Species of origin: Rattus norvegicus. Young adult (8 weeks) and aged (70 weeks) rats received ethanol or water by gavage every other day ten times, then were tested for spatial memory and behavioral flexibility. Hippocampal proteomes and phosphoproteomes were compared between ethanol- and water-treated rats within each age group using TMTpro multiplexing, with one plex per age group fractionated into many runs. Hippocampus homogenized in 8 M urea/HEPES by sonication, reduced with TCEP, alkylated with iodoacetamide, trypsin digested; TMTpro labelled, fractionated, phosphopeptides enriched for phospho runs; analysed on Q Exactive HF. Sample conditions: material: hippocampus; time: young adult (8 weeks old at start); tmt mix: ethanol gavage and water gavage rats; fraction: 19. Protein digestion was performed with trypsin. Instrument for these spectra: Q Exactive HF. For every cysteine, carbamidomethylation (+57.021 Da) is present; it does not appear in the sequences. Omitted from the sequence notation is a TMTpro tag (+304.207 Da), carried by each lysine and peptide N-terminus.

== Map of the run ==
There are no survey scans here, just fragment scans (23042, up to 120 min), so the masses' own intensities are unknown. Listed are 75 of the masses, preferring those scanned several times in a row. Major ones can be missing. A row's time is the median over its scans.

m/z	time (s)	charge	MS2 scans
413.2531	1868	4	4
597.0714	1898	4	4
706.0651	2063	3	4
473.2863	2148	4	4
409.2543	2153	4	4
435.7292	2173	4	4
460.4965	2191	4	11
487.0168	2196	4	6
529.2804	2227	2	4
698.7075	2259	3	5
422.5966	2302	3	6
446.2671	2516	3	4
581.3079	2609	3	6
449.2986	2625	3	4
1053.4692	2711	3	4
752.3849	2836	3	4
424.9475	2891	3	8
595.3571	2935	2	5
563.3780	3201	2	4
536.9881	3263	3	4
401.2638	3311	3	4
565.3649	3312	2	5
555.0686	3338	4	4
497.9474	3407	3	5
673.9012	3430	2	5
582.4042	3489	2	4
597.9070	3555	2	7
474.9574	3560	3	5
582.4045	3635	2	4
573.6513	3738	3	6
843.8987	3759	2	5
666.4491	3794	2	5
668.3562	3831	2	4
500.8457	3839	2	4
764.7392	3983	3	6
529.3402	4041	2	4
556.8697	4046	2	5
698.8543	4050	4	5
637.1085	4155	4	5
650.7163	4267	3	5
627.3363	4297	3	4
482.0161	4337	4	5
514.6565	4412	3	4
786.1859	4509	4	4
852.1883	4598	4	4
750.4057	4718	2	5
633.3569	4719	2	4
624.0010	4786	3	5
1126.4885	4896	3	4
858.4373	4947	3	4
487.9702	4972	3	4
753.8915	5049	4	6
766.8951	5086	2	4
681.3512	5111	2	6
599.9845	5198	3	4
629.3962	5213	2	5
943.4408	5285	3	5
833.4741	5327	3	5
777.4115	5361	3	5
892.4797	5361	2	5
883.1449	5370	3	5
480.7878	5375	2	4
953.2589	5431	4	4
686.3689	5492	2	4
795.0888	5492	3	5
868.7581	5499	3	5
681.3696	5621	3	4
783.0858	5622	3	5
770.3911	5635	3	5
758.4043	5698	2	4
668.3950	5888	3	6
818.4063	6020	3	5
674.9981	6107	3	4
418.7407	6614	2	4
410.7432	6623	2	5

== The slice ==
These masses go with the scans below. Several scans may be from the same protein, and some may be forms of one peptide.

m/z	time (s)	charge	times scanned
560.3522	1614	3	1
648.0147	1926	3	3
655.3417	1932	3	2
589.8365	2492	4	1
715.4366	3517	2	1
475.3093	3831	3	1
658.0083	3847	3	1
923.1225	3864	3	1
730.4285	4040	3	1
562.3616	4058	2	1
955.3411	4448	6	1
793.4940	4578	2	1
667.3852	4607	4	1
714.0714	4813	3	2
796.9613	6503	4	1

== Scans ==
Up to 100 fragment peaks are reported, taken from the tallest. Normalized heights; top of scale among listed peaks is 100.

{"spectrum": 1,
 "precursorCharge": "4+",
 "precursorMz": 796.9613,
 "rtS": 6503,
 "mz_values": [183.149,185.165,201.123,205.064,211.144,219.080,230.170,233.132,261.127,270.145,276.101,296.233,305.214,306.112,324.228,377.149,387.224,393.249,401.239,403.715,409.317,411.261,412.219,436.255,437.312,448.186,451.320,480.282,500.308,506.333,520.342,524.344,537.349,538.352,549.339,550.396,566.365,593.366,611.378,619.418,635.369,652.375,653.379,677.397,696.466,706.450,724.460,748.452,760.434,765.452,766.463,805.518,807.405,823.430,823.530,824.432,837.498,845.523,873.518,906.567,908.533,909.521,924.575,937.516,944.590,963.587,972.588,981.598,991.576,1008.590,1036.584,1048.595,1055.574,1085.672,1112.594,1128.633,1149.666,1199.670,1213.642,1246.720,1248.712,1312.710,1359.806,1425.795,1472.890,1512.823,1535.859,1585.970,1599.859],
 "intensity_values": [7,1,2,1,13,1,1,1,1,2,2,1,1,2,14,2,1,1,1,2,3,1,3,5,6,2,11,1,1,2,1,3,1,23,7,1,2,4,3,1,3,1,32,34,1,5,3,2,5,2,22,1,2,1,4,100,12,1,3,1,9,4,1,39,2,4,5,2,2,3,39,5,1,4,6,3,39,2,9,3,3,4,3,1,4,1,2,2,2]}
Labelled peaks:
m/z 451.320: y1 +K
m/z 538.352: y2 +S
m/z 653.379: y3 +D
m/z 766.463: y4 +L
m/z 837.498: y5 +A
m/z 908.533: y6 +A
m/z 1055.574: y7 +M[Oxidation]
m/z 1112.594: y8 +G
m/z 1213.642: y9 +T
m/z 1312.710: y10 +V
m/z 1425.795: y11 +L
m/z 1512.823: y12 +S
m/z 1599.859: y13 +S
m/z 436.255: b1 +M
m/z 549.339: b2 +L
m/z 677.397: b3 +Q
m/z 824.432: b4 +M[Oxidation]
m/z 937.516: b5 +L
m/z 1036.584: b6 +V
m/z 1149.666: b7 +L
m/z 1246.720: b8 +P
m/z 1359.806: b9 +L
m/z 1472.890: b10 +I
m/z 1585.970: b11 +I
m/z 520.342: y2-H2O
m/z 635.369: y3-H2O
m/z 748.452: y4-H2O
m/z 991.576: y7-CH4SO
m/z 1048.595: y8-CH4SO
m/z 1248.712: y10-CH4SO
m/z 1535.859: y13-CH4SO
m/z 760.434: b4-CH4SO
m/z 807.405: b4-NH3
m/z 873.518: b5-CH4SO
m/z 972.588: b6-CH4SO
m/z 1085.672: b7-CH4SO
m/z 909.521: a5
m/z 1008.590: a6
m/z 183.149: LP-CO internal
m/z 201.123: IS internal
m/z 205.064: GM[Oxidation] internal
m/z 211.144: LP internal
m/z 219.080: M[Oxidation]A internal
m/z 233.132: M[Oxidation]L-CO internal
m/z 261.127: M[Oxidation]L internal
m/z 276.101: QM[Oxidation] internal
m/z 306.112: TGM[Oxidation] internal
m/z 324.228: LPL internal
m/z 377.149: TGM[Oxidation]A internal
m/z 387.224: SSLV internal
m/z 401.239: IISS internal
m/z 437.312: LPLI internal
m/z 524.344: PLIIS internal
m/z 611.378: PLIISS internal
m/z 305.214: intact tag
Candidates, best first:
- MLQM[Oxidation]LVLPLIISSLVTGM[Oxidation]AALDSK | confident, 99%
Source protein: Excitatory amino acid transporter 1 (Slc1a3, P24942)

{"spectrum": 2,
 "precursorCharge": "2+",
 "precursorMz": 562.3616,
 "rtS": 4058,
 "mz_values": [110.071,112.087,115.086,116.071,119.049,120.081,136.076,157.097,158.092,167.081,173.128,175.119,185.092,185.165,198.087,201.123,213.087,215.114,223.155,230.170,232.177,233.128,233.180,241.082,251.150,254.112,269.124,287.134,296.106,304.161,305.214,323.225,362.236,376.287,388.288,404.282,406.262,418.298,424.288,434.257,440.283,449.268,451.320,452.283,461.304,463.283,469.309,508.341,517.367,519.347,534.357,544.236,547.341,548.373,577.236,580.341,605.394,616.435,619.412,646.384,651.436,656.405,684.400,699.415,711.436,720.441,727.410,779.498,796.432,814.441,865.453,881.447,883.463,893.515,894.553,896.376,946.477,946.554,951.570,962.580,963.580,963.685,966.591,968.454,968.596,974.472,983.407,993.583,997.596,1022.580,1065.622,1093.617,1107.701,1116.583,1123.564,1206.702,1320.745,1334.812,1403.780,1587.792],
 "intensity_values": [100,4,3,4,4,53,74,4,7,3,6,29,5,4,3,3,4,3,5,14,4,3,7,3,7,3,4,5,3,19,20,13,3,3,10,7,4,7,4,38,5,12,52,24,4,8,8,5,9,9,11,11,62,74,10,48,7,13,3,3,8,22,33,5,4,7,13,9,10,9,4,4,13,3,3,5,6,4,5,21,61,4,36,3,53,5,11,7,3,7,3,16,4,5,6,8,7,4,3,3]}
Labelled peaks: no ion series assigned
Candidates, best first: not identified

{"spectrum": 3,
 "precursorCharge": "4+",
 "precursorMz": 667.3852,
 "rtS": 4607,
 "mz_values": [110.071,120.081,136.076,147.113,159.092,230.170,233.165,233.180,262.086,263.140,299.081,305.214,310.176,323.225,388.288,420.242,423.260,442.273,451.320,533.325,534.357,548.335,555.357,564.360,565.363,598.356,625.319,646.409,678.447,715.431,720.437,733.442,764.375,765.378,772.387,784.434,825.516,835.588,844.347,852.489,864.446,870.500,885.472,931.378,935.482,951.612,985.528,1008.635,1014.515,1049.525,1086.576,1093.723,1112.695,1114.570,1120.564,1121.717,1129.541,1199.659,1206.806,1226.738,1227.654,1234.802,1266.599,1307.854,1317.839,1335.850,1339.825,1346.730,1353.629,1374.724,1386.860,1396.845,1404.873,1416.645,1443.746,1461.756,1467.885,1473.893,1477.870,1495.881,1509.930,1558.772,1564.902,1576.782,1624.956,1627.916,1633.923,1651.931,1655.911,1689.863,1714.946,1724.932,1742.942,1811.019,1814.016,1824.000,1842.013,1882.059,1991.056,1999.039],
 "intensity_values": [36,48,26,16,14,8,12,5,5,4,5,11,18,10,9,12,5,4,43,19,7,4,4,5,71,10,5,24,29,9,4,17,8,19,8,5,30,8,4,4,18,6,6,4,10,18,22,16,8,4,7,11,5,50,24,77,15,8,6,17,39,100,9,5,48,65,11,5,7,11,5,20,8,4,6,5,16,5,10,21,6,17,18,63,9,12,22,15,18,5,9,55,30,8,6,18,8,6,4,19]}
Labelled peaks:
m/z 451.320: y1 +K
m/z 565.363: y2 +N
m/z 678.447: y3 +I
m/z 825.516: y4 +F
m/z 951.612: b3 +KVD
m/z 1008.635: b4 +G
m/z 1121.717: b5 +L
m/z 1234.802: b6 +L
m/z 1335.850: b7 +T
m/z 1495.881: b8 +C
m/z 1655.911: b9 +C
m/z 1742.942: b10 +S
m/z 1842.013: b11 +V
m/z 548.335: y2-NH3
m/z 1317.839: b7-H2O
m/z 1477.870: b8-H2O
m/z 1724.932: b10-H2O
m/z 1824.000: b11-H2O
m/z 1093.723: a5
m/z 1206.806: a6
m/z 1307.854: a7
m/z 1467.885: a8
m/z 1627.916: a9
m/z 1714.946: a10
m/z 1814.016: a11
m/z 262.086: TC internal
m/z 120.081: Imm-F
m/z 305.214: intact tag
Candidates, best first:
- KVDGLLTCCSVFINK | confident, 99%
Source protein: N(G),N(G)-dimethylarginine dimethylaminohydrolase 1 (Ddah1, O08557)

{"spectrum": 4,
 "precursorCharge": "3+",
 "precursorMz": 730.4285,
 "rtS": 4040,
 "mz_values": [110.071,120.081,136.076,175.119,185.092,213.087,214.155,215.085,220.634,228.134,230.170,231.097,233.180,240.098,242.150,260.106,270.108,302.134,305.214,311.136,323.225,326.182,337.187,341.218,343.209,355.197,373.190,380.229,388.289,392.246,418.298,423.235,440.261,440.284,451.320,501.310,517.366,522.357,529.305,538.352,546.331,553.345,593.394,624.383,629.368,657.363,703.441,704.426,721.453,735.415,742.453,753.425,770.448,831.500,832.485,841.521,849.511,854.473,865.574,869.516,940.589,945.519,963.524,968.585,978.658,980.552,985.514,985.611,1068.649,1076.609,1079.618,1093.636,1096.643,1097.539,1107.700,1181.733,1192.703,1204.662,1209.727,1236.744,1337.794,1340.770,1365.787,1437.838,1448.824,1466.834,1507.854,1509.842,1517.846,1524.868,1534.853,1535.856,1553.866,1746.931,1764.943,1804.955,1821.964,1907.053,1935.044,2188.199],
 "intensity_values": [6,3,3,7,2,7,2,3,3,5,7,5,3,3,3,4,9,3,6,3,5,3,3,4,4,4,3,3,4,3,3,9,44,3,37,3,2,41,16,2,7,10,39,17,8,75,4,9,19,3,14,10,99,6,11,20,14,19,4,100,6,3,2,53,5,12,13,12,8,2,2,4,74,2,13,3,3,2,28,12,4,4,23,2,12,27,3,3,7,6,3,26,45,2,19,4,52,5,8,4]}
Labelled peaks:
m/z 451.320: y1 +K
m/z 522.357: y2 +A
m/z 593.394: y3 +A
m/z 721.453: y4 +Q
m/z 849.511: y5 +Q
m/z 980.552: y6 +M
m/z 1093.636: y7 +L
m/z 392.246: b1 +S
m/z 529.305: b2 +H
m/z 657.363: b3 +Q
m/z 770.448: b4 +L
m/z 869.516: b5 +V
m/z 968.585: b6 +V
m/z 1096.643: b7 +Q
m/z 1209.727: b8 +L
m/z 1340.770: b9 +M
m/z 703.441: y4-H2O
m/z 704.426: y4-NH3
m/z 832.485: y5-NH3
m/z 963.524: y6-NH3
m/z 1076.609: y7-NH3
m/z 1204.662: y8-NH3
m/z 753.425: b4-NH3
m/z 1079.618: b7-NH3
m/z 1192.703: b8-NH3
m/z 501.310: a2
m/z 629.368: a3
m/z 742.453: a4
m/z 841.521: a5
m/z 940.589: a6
m/z 1068.649: a7
m/z 1181.733: a8
m/z 214.155: QL-CO internal
m/z 228.134: VQ internal
m/z 242.150: QL internal
m/z 260.106: MQ internal
m/z 341.218: QLV internal
m/z 373.190: QLM internal
m/z 440.284: QLVV internal
m/z 110.071: Imm-H
m/z 305.214: intact tag
Candidates, best first:
- SHQLVVQLMQQAAK | confident, 99%
Source protein: RCG56244, isoform CRA_a (rCG_56244, A6IBD5)

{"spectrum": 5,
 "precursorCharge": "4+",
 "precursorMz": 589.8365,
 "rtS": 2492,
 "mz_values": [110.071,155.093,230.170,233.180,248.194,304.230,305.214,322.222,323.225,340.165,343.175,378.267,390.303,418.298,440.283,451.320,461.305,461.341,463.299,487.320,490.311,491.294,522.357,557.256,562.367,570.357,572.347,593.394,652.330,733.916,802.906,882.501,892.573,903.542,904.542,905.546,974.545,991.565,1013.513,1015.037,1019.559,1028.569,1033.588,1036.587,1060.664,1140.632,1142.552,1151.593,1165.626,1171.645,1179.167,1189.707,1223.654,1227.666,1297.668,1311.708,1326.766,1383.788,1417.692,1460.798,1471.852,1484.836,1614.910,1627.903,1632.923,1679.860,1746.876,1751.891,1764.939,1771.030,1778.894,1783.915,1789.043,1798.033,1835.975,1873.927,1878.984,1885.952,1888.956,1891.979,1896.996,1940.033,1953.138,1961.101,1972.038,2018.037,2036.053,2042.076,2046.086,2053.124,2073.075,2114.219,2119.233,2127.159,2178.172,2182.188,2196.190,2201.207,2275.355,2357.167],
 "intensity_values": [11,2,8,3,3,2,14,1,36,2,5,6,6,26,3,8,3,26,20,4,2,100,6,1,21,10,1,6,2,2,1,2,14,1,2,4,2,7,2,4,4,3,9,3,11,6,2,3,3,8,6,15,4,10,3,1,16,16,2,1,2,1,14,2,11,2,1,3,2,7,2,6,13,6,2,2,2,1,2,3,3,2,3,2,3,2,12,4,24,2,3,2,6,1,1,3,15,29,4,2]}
Labelled peaks: no ion series assigned
Candidates, best first: none found

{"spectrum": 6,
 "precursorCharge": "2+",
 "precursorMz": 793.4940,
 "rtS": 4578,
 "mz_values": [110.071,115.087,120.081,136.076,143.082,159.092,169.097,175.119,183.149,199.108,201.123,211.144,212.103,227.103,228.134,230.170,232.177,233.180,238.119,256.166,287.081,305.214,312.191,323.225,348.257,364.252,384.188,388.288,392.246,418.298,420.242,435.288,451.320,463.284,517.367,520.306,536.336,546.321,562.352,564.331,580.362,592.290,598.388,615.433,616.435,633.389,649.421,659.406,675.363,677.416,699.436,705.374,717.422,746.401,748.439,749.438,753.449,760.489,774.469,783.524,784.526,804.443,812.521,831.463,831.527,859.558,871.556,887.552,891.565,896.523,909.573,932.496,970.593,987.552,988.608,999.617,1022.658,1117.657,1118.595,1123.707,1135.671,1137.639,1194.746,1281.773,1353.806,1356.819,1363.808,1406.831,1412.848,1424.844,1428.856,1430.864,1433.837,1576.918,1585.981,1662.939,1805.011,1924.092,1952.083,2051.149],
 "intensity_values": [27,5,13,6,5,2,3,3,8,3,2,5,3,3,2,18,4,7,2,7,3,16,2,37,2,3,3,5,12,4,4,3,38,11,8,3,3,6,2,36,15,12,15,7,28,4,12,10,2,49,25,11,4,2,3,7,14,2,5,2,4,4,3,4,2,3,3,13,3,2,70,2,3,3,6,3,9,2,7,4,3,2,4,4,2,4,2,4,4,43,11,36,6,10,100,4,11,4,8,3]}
Labelled peaks:
m/z 451.320: y1 +K
m/z 598.388: y2 +F
m/z 699.436: y3 +T
m/z 812.521: y4 +I
m/z 909.573: y5 +P
m/z 1022.658: y6 +L
m/z 1123.707: y7 +T
m/z 562.352: y7++
m/z 1194.746: y8 +A
m/z 392.246: b1 +S
m/z 463.284: b2 +A
m/z 564.331: b3 +T
m/z 677.416: b4 +L
m/z 774.469: b5 +P
m/z 887.552: b6 +I
m/z 988.608: b7 +T
m/z 1135.671: b8 +F
m/z 891.565: y5-H2O
m/z 546.321: b3-H2O
m/z 659.406: b4-H2O
m/z 970.593: b7-H2O
m/z 1117.657: b8-H2O
m/z 364.252: a1
m/z 435.288: a2
m/z 536.336: a3
m/z 649.421: a4
m/z 859.558: a6
m/z 1585.981: prec
m/z 312.191: TLP internal
m/z 120.081: Imm-F
m/z 305.214: intact tag
Candidates, best first:
- SATLPITFK | confident, 99%
Source protein: Excitatory amino acid transporter 1 (Slc1a3, P24942)

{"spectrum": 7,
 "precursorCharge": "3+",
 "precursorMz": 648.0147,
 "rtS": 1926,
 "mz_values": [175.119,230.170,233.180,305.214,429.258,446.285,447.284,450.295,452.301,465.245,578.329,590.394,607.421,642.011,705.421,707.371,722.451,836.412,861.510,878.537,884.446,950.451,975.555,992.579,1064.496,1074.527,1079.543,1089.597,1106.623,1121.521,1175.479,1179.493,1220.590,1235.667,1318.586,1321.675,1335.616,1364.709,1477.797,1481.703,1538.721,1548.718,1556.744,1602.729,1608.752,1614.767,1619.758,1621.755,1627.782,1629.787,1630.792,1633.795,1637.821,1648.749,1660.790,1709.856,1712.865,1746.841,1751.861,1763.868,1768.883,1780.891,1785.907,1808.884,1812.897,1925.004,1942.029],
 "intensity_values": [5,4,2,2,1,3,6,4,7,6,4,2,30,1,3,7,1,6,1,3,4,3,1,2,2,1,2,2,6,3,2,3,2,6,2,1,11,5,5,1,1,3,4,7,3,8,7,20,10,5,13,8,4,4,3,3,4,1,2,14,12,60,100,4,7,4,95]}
Labelled peaks:
m/z 175.119: y1 +R
m/z 607.421: y2 +K
m/z 722.451: y3 +D
m/z 878.537: y5 +GV
m/z 992.579: y6 +N
m/z 1106.623: y7 +N
m/z 1235.667: y8 +E
m/z 1364.709: y9 +E
m/z 1477.797: y10 +L
m/z 465.245: b1 +C
m/z 578.329: b2 +L
m/z 707.371: b3 +E
m/z 836.412: b4 +E
m/z 950.451: b5 +N
m/z 1064.496: b6 +N
m/z 1121.521: b7 +G
m/z 1220.590: b8 +V
m/z 1335.616: b9 +D
m/z 590.394: y2-NH3
m/z 705.421: y3-NH3
m/z 861.510: y5-NH3
m/z 975.555: y6-NH3
m/z 1089.597: y7-NH3
m/z 1318.586: b9-NH3
m/z 642.011: prec-H2O+++
m/z 1942.029: prec
m/z 305.214: intact tag
Candidates, best first:
- CLEENNGVDKR | tentative, 60%
- CIEENNGVDKR | tentative, 40%
The I/L forms fit the peaks equally well.
Source protein: Excitatory amino acid transporter 1 (Slc1a3, P24942)

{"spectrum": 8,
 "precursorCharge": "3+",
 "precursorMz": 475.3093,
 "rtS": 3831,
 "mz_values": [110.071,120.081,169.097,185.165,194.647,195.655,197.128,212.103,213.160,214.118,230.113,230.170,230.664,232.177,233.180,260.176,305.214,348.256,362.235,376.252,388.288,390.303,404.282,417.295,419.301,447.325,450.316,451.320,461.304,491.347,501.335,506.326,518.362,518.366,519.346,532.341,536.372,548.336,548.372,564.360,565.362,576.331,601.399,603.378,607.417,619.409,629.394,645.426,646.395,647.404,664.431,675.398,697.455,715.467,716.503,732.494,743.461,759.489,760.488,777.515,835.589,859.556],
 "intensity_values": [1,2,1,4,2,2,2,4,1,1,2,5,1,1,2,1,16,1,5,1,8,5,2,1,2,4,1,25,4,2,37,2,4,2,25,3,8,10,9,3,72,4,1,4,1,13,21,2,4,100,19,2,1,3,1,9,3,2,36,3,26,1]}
Labelled peaks:
m/z 451.320: y1 +K
m/z 565.362: y2 +N
m/z 664.431: y3 +V
m/z 777.515: y4 +L
m/z 519.346: b2 +LT
m/z 647.404: b3 +Q
m/z 760.488: b4 +L
m/z 859.556: b5 +V
m/z 548.336: y2-NH3
m/z 501.335: b2-H2O
m/z 629.394: b3-H2O
m/z 743.461: b4-NH3
m/z 390.303: a1
m/z 491.347: a2
m/z 619.409: a3
m/z 732.494: a4
m/z 185.165: LV-CO internal
m/z 212.103: TQ-H2O internal
m/z 213.160: LV internal
m/z 214.118: VN internal
m/z 230.113: TQ internal
m/z 305.214: intact tag
Candidates, best first:
- LTQLVNK | confident, 99%
Source protein: Metaxin (Mtx3, A0ABK0LPS2)

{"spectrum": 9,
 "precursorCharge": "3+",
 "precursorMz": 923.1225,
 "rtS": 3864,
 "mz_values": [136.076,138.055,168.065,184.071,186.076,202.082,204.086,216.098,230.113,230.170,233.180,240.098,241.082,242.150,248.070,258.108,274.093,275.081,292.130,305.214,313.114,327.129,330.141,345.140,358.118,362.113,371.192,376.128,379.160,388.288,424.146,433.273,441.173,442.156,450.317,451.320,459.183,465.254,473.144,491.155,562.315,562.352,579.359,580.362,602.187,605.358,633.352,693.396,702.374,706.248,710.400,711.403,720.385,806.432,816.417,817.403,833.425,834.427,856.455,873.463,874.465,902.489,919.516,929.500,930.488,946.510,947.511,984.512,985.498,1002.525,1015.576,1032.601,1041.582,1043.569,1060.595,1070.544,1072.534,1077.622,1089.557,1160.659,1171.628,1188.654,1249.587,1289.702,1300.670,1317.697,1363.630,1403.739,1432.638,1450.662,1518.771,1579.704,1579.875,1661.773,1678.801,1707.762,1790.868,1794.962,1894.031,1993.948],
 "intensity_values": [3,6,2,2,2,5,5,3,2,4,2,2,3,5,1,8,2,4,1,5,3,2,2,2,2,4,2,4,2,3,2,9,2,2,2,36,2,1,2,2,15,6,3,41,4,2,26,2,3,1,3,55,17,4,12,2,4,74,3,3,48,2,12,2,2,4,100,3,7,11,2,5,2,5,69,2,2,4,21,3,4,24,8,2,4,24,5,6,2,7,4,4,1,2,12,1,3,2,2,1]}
Labelled peaks:
m/z 451.320: y1 +K
m/z 580.362: y2 +E
m/z 711.403: y3 +M
m/z 874.465: y4 +Y
m/z 1002.525: y5 +Q
m/z 1089.557: y6 +S
m/z 1249.587: y7 +C
m/z 1363.630: y8 +N
m/z 1450.662: y9 +S
m/z 1579.704: y10 +E
m/z 1707.762: y11 +Q
m/z 433.273: b1 +Q
m/z 562.315: b2 +E
m/z 633.352: b3 +A
m/z 720.385: b4 +S
m/z 834.427: b5 +N
m/z 947.511: b6 +L
m/z 1060.595: b7 +L
m/z 1188.654: b8 +Q
m/z 1317.697: b9 +E
m/z 1518.771: b11 +SN
m/z 1678.801: b12 +C
m/z 562.352: y2-H2O
m/z 693.396: y3-H2O
m/z 856.455: y4-H2O
m/z 984.512: y5-H2O
m/z 985.498: y5-NH3
m/z 1072.534: y6-NH3
m/z 702.374: b4-H2O
m/z 816.417: b5-H2O
m/z 817.403: b5-NH3
m/z 929.500: b6-H2O
m/z 930.488: b6-NH3
m/z 1043.569: b7-NH3
m/z 1171.628: b8-NH3
m/z 1300.670: b9-NH3
m/z 1661.773: b12-NH3
m/z 605.358: a3
m/z 806.432: a5
m/z 919.516: a6
m/z 1032.601: a7
m/z 1160.659: a8
m/z 1289.702: a9
m/z 184.071: SN-H2O internal
m/z 202.082: SN internal
m/z 216.098: SQ internal
m/z 230.113: QE-CO internal
m/z 240.098: QE-H2O internal
m/z 242.150: LQ internal
m/z 248.070: CS internal
m/z 258.108: QE internal
m/z 275.081: NC internal
m/z 292.130: QY internal
m/z 327.129: QES-H2O internal
m/z 345.140: QES internal
m/z 358.118: CSQ-H2O internal
m/z 362.113: SNC internal
m/z 371.192: LQE internal
m/z 376.128: CSQ internal
m/z 379.160: SQY internal
m/z 459.183: QESN internal
m/z 491.155: ESNC internal
m/z 136.076: Imm-Y
m/z 305.214: intact tag
Candidates, best first:
- QEASNLLQESNCSQYMEK | confident, 99%
Source protein: Cullin 2 (Cul2, D4A0H4)

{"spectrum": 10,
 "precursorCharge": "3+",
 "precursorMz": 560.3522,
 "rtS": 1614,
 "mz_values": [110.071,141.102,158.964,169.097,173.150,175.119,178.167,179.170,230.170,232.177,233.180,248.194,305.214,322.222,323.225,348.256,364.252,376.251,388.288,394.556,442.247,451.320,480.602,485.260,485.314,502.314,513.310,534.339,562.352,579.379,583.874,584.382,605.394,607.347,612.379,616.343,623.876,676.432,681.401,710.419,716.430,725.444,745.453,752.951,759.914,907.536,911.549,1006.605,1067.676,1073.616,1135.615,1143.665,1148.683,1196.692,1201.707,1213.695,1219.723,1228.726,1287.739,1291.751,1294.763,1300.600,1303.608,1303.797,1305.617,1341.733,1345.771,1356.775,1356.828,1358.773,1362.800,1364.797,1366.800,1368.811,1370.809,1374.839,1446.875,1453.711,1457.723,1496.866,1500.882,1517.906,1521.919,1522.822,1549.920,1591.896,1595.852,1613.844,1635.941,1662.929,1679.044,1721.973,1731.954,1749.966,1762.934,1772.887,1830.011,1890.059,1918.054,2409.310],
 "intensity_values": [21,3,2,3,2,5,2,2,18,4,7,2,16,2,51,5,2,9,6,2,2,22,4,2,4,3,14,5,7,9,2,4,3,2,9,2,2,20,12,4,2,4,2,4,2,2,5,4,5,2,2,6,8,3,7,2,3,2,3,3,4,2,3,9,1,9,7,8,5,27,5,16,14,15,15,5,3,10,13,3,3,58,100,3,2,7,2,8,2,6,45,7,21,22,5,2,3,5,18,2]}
Labelled peaks: no ion series assigned
Candidates, best first: not identified

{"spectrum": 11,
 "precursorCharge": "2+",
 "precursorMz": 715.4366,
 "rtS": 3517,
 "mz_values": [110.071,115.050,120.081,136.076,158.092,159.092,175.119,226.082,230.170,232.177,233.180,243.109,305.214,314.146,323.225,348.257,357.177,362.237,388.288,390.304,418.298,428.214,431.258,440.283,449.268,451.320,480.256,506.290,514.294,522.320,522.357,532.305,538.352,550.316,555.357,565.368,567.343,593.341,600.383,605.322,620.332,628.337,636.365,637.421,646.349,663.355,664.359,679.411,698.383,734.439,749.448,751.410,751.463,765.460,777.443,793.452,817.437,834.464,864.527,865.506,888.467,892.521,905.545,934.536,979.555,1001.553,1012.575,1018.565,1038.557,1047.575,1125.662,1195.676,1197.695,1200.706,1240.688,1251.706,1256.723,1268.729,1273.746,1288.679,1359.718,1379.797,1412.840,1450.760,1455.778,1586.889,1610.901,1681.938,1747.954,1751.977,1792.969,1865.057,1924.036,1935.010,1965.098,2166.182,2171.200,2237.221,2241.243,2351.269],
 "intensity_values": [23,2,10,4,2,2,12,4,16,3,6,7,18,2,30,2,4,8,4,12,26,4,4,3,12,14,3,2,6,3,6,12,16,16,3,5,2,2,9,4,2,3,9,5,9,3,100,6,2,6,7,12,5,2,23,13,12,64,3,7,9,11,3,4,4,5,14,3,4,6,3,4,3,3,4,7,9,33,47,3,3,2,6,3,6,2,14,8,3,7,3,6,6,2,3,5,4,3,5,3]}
Labelled peaks:
m/z 451.320: y1 +K
m/z 538.352: y2 +S
m/z 637.421: y3 +V
m/z 751.463: y4 +N
m/z 865.506: y5 +N
m/z 1012.575: y6 +F
m/z 418.298: b1 +I
m/z 565.368: b2 +F
m/z 679.411: b3 +N
m/z 793.452: b4 +N
m/z 892.521: b5 +V
m/z 979.555: b6 +S
m/z 734.439: y4-NH3
m/z 390.304: a1
m/z 765.460: a4
m/z 864.527: a5
m/z 120.081: Imm-F
m/z 305.214: intact tag
Candidates, best first:
- IFNNVSK | confident, 99%
Source protein: FRY like transcription coactivator (Fryl, D3ZQY4)

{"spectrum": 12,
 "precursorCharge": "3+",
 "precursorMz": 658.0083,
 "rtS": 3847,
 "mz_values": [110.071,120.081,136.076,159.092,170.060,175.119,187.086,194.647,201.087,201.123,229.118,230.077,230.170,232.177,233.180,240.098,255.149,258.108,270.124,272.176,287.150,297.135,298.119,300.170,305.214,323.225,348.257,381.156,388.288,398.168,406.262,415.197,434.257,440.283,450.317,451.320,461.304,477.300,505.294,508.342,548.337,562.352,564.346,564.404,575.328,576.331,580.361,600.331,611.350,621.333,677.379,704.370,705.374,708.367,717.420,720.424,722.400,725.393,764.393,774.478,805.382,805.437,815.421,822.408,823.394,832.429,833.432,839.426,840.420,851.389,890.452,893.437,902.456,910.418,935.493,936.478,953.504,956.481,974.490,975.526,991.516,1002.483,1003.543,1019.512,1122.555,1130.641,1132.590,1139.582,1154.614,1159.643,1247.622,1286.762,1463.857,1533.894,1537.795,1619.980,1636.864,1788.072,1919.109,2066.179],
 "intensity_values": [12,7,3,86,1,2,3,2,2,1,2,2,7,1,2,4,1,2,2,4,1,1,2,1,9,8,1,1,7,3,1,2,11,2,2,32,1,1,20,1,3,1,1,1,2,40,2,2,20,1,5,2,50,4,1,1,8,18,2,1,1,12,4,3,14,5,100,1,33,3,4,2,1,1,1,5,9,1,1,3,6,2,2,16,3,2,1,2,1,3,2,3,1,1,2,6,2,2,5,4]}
Labelled peaks:
m/z 451.320: y1 +K
m/z 611.350: y2 +C
m/z 725.393: y3 +N
m/z 840.420: y4 +D
m/z 953.504: y5 +L
m/z 1139.582: y6 +W
m/z 434.257: b1 +E
m/z 505.294: b2 +A
m/z 576.331: b3 +A
m/z 705.374: b4 +E
m/z 833.432: b5 +Q
m/z 1019.512: b6 +W
m/z 1132.590: b7 +L
m/z 1247.622: b8 +D
m/z 708.367: y3-NH3
m/z 822.408: y4-H2O
m/z 823.394: y4-NH3
m/z 935.493: y5-H2O
m/z 936.478: y5-NH3
m/z 1122.555: y6-NH3
m/z 815.421: b5-H2O
m/z 1002.483: b6-NH3
m/z 406.262: a1
m/z 477.300: a2
m/z 548.337: a3
m/z 677.379: a4
m/z 805.437: a5
m/z 991.516: a6
m/z 201.087: AE internal
m/z 201.123: LD-CO internal
m/z 229.118: LD internal
m/z 230.077: DN internal
m/z 240.098: EQ-H2O internal
m/z 258.108: EQ internal
m/z 272.176: WL-CO internal
m/z 300.170: WL internal
m/z 415.197: WLD internal
m/z 159.092: Imm-W
m/z 305.214: intact tag
Candidates, best first:
- EAAEQWLDNCK | confident, 99%
Source protein: FRY like transcription coactivator (Fryl, D3ZQY4)

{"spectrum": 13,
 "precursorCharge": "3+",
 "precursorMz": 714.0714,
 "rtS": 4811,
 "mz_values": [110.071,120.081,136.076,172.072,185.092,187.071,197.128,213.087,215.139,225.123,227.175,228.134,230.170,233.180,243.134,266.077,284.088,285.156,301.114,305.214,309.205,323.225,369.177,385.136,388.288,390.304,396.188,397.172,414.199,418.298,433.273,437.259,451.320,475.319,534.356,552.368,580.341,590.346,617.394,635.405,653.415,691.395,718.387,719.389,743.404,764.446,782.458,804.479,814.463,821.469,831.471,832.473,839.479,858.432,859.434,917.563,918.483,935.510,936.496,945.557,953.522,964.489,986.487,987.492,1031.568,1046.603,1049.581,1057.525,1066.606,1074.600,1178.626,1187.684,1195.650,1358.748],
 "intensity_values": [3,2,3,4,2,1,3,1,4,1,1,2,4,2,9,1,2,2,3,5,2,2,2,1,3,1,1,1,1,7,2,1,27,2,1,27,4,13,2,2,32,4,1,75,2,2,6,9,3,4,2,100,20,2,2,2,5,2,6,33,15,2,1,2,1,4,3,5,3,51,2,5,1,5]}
Labelled peaks:
m/z 451.320: y1 +K
m/z 552.368: y2 +T
m/z 653.415: y3 +T
m/z 782.458: y4 +E
m/z 839.479: y5 +G
m/z 953.522: y6 +N
m/z 1066.606: y7 +I
m/z 1195.650: y8 +E
m/z 418.298: b1 +I
m/z 475.319: b2 +G
m/z 590.346: b3 +D
m/z 719.389: b4 +E
m/z 832.473: b5 +I
m/z 945.557: b6 +L
m/z 1074.600: b7 +E
m/z 1187.684: b8 +I
m/z 1358.748: b10 +NG
m/z 534.356: y2-H2O
m/z 635.405: y3-H2O
m/z 764.446: y4-H2O
m/z 821.469: y5-H2O
m/z 935.510: y6-H2O
m/z 936.496: y6-NH3
m/z 1049.581: y7-NH3
m/z 1178.626: y8-NH3
m/z 814.463: b5-H2O
m/z 390.304: a1
m/z 691.395: a4
m/z 804.479: a5
m/z 917.563: a6
m/z 1046.603: a7
m/z 172.072: NG internal
m/z 187.071: GE internal
m/z 215.139: EI-CO internal
m/z 225.123: EI-H2O internal
m/z 227.175: IL internal
m/z 228.134: IN internal
m/z 243.134: EI internal
m/z 285.156: ING internal
m/z 301.114: NGE internal
m/z 414.199: EING internal
m/z 305.214: intact tag
Candidates, best first:
- IGDEILEINGETTK | confident, 99%
Source protein: RCG56244, isoform CRA_a (rCG_56244, A6IBD5)

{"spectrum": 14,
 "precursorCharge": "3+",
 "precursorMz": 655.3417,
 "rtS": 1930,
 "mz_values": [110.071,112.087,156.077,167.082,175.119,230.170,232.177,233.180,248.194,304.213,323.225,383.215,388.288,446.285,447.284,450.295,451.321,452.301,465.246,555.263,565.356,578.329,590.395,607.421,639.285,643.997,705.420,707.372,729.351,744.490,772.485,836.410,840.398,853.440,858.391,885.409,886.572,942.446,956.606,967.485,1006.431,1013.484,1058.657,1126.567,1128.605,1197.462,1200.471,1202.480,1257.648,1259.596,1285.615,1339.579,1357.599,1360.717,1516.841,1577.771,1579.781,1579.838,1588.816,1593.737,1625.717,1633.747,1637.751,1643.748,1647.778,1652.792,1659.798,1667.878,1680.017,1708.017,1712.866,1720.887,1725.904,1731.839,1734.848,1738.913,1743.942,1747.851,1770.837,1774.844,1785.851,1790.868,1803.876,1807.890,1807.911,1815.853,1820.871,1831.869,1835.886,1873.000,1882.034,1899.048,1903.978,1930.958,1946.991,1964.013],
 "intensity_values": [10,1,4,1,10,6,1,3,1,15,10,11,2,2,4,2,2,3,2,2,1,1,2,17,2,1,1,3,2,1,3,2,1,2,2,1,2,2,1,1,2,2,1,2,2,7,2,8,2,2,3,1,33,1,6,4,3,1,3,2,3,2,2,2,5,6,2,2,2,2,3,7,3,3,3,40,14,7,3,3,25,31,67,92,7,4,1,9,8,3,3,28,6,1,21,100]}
Labelled peaks:
m/z 175.119: y1 +R
m/z 607.421: y2 +K
m/z 304.213: y2++
m/z 1128.605: y7
m/z 1257.648: y8 +E
m/z 465.246: b1 +C
m/z 578.329: b2 +L
m/z 707.372: b3 +E
m/z 836.410: b4 +E
m/z 1357.599: b9
m/z 590.395: y2-NH3
m/z 1339.579: b9-H2O
m/z 1964.013: prec
m/z 112.087: Imm-R-NH3
Candidates, best first:
- CLEENNGVDKR with a sodium ion in place of a proton (+21.982 Da) (unlocalised) | doubtful, 30%
- CIEENNGVDKR + a sodium ion in place of a proton (+21.982 Da) (site open) | doubtful, 5%
- another sequence or form | leaning, 65%
The I/L forms fit the peaks equally well.
Source protein: Excitatory amino acid transporter 1 (Slc1a3, P24942), if the peptide is right

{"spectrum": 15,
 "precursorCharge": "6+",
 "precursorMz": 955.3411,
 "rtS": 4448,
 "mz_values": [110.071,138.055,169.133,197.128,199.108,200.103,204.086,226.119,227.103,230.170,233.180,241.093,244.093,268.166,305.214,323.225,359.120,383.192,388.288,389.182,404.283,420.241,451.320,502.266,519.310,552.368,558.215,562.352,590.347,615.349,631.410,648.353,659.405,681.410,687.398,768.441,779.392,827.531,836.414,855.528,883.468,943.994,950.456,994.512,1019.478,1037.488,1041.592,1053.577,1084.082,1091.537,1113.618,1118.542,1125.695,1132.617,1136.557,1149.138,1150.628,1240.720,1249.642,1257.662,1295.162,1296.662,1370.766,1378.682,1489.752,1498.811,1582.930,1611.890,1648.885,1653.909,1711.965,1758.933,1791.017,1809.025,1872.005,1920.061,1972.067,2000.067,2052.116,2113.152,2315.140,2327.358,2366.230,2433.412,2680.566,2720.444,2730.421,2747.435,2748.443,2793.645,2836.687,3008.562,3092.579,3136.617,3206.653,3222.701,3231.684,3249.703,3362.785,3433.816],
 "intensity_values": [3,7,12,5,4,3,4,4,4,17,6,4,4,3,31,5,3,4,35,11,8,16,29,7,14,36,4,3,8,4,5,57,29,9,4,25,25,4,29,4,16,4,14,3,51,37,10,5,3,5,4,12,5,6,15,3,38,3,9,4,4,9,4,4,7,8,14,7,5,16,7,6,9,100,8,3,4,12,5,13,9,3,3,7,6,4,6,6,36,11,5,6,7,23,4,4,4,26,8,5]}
Labelled peaks:
m/z 451.320: y1 +K
m/z 552.368: y2 +T
m/z 681.410: y3 +E
m/z 768.441: y4 +S
m/z 883.468: y5 +D
m/z 1053.577: y7 +VA
m/z 1150.628: y8 +P
m/z 1582.930: y9 +K
m/z 1711.965: y10 +E
m/z 1809.025: y11 +P
m/z 2052.116: y13 +NE
m/z 1084.082: y14++ +D
m/z 2366.230: y16 +AQ
m/z 2720.444: y19 +QLI
m/z 420.241: b1 +D
m/z 519.310: b2 +V
m/z 648.353: b3 +E
m/z 779.392: b4 +M
m/z 836.414: b5 +G
m/z 950.456: b6 +N
m/z 1037.488: b7 +S
m/z 1136.557: b8 +V
m/z 1249.642: b9 +I
m/z 1378.682: b10 +E
m/z 2315.140: b15
m/z 2747.435: b16 +K
m/z 1132.617: y8-H2O
m/z 1791.017: y11-H2O
m/z 1920.061: y12-H2O
m/z 1019.478: b7-H2O
m/z 1118.542: b8-H2O
m/z 2730.421: b16-NH3
m/z 3231.684: b20-NH3
m/z 169.133: PV-CO internal
m/z 197.128: PV internal
m/z 199.108: EP-CO internal
m/z 200.103: AQ internal
m/z 227.103: EP internal
m/z 244.093: QD internal
m/z 268.166: PVA internal
m/z 359.120: DNE internal
m/z 383.192: PVAD internal
m/z 389.182: PYQ internal
m/z 502.266: PYQL internal
m/z 562.352: EK internal
m/z 615.349: PYQLI internal
m/z 659.405: PEK internal
m/z 855.528: PEKPV internal
m/z 1125.695: EMKK internal
m/z 305.214: intact tag
Candidates, best first:
- DVEMGNSVIEEN[Deamidated]EMKKPYQLIAQDNEPEKPVADSETK | fairly confident, 85%
- another sequence or form | doubtful, 15%
Source protein: Excitatory amino acid transporter 1 (Slc1a3, P24942)

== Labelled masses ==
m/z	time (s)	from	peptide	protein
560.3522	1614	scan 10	unknown	-
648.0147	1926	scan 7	CLEENNGVDKR (I or L uncertain)	Slc1a3
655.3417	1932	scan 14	CLEENNGVDKR, carrying a sodium ion in place of a proton (+21.982 Da) at an undetermined site (only a guess)	Slc1a3, if the peptide is right
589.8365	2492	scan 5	unknown	-
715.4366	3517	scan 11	IFNNVSK	Fryl
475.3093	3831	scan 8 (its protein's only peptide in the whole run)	LTQLVNK	Mtx3 (rests on one peptide)
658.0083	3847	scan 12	EAAEQWLDNCK	Fryl
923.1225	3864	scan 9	QEASNLLQESNCSQYMEK	Cul2
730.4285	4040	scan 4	SHQLVVQLMQQAAK	RCG56244, isoform CRA_a (A6IBD5)
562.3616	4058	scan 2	unknown	-
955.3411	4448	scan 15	DVEMGNSVIEEN[Deamidated]EMKKPYQLIAQDNEPEKPVADSETK	Slc1a3
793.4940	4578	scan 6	SATLPITFK	Slc1a3
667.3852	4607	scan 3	KVDGLLTCCSVFINK	Ddah1
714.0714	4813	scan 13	IGDEILEINGETTK	RCG56244, isoform CRA_a (A6IBD5)
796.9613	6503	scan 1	MLQM[Oxidation]LVLPLIISSLVTGM[Oxidation]AALDSK	Slc1a3

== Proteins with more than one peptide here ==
- Scans 1, 6, 7 and 15: 4 peptides of Excitatory amino acid transporter 1 (Slc1a3, P24942). These scans cover residues 91-114, 366-385 and 506-542 of its 543 residues. Scan 14 may belong here too.
- Scans 4 and 13: 2 peptides of RCG56244, isoform CRA_a (rCG_56244, A6IBD5). These scans cover residues 471-484 and 727-740 of its 1023 residues.
- Scans 11 and 12: 2 peptides of FRY like transcription coactivator (Fryl, D3ZQY4). These scans cover residues 2392-2398 and 2905-2915 of its 3118 residues.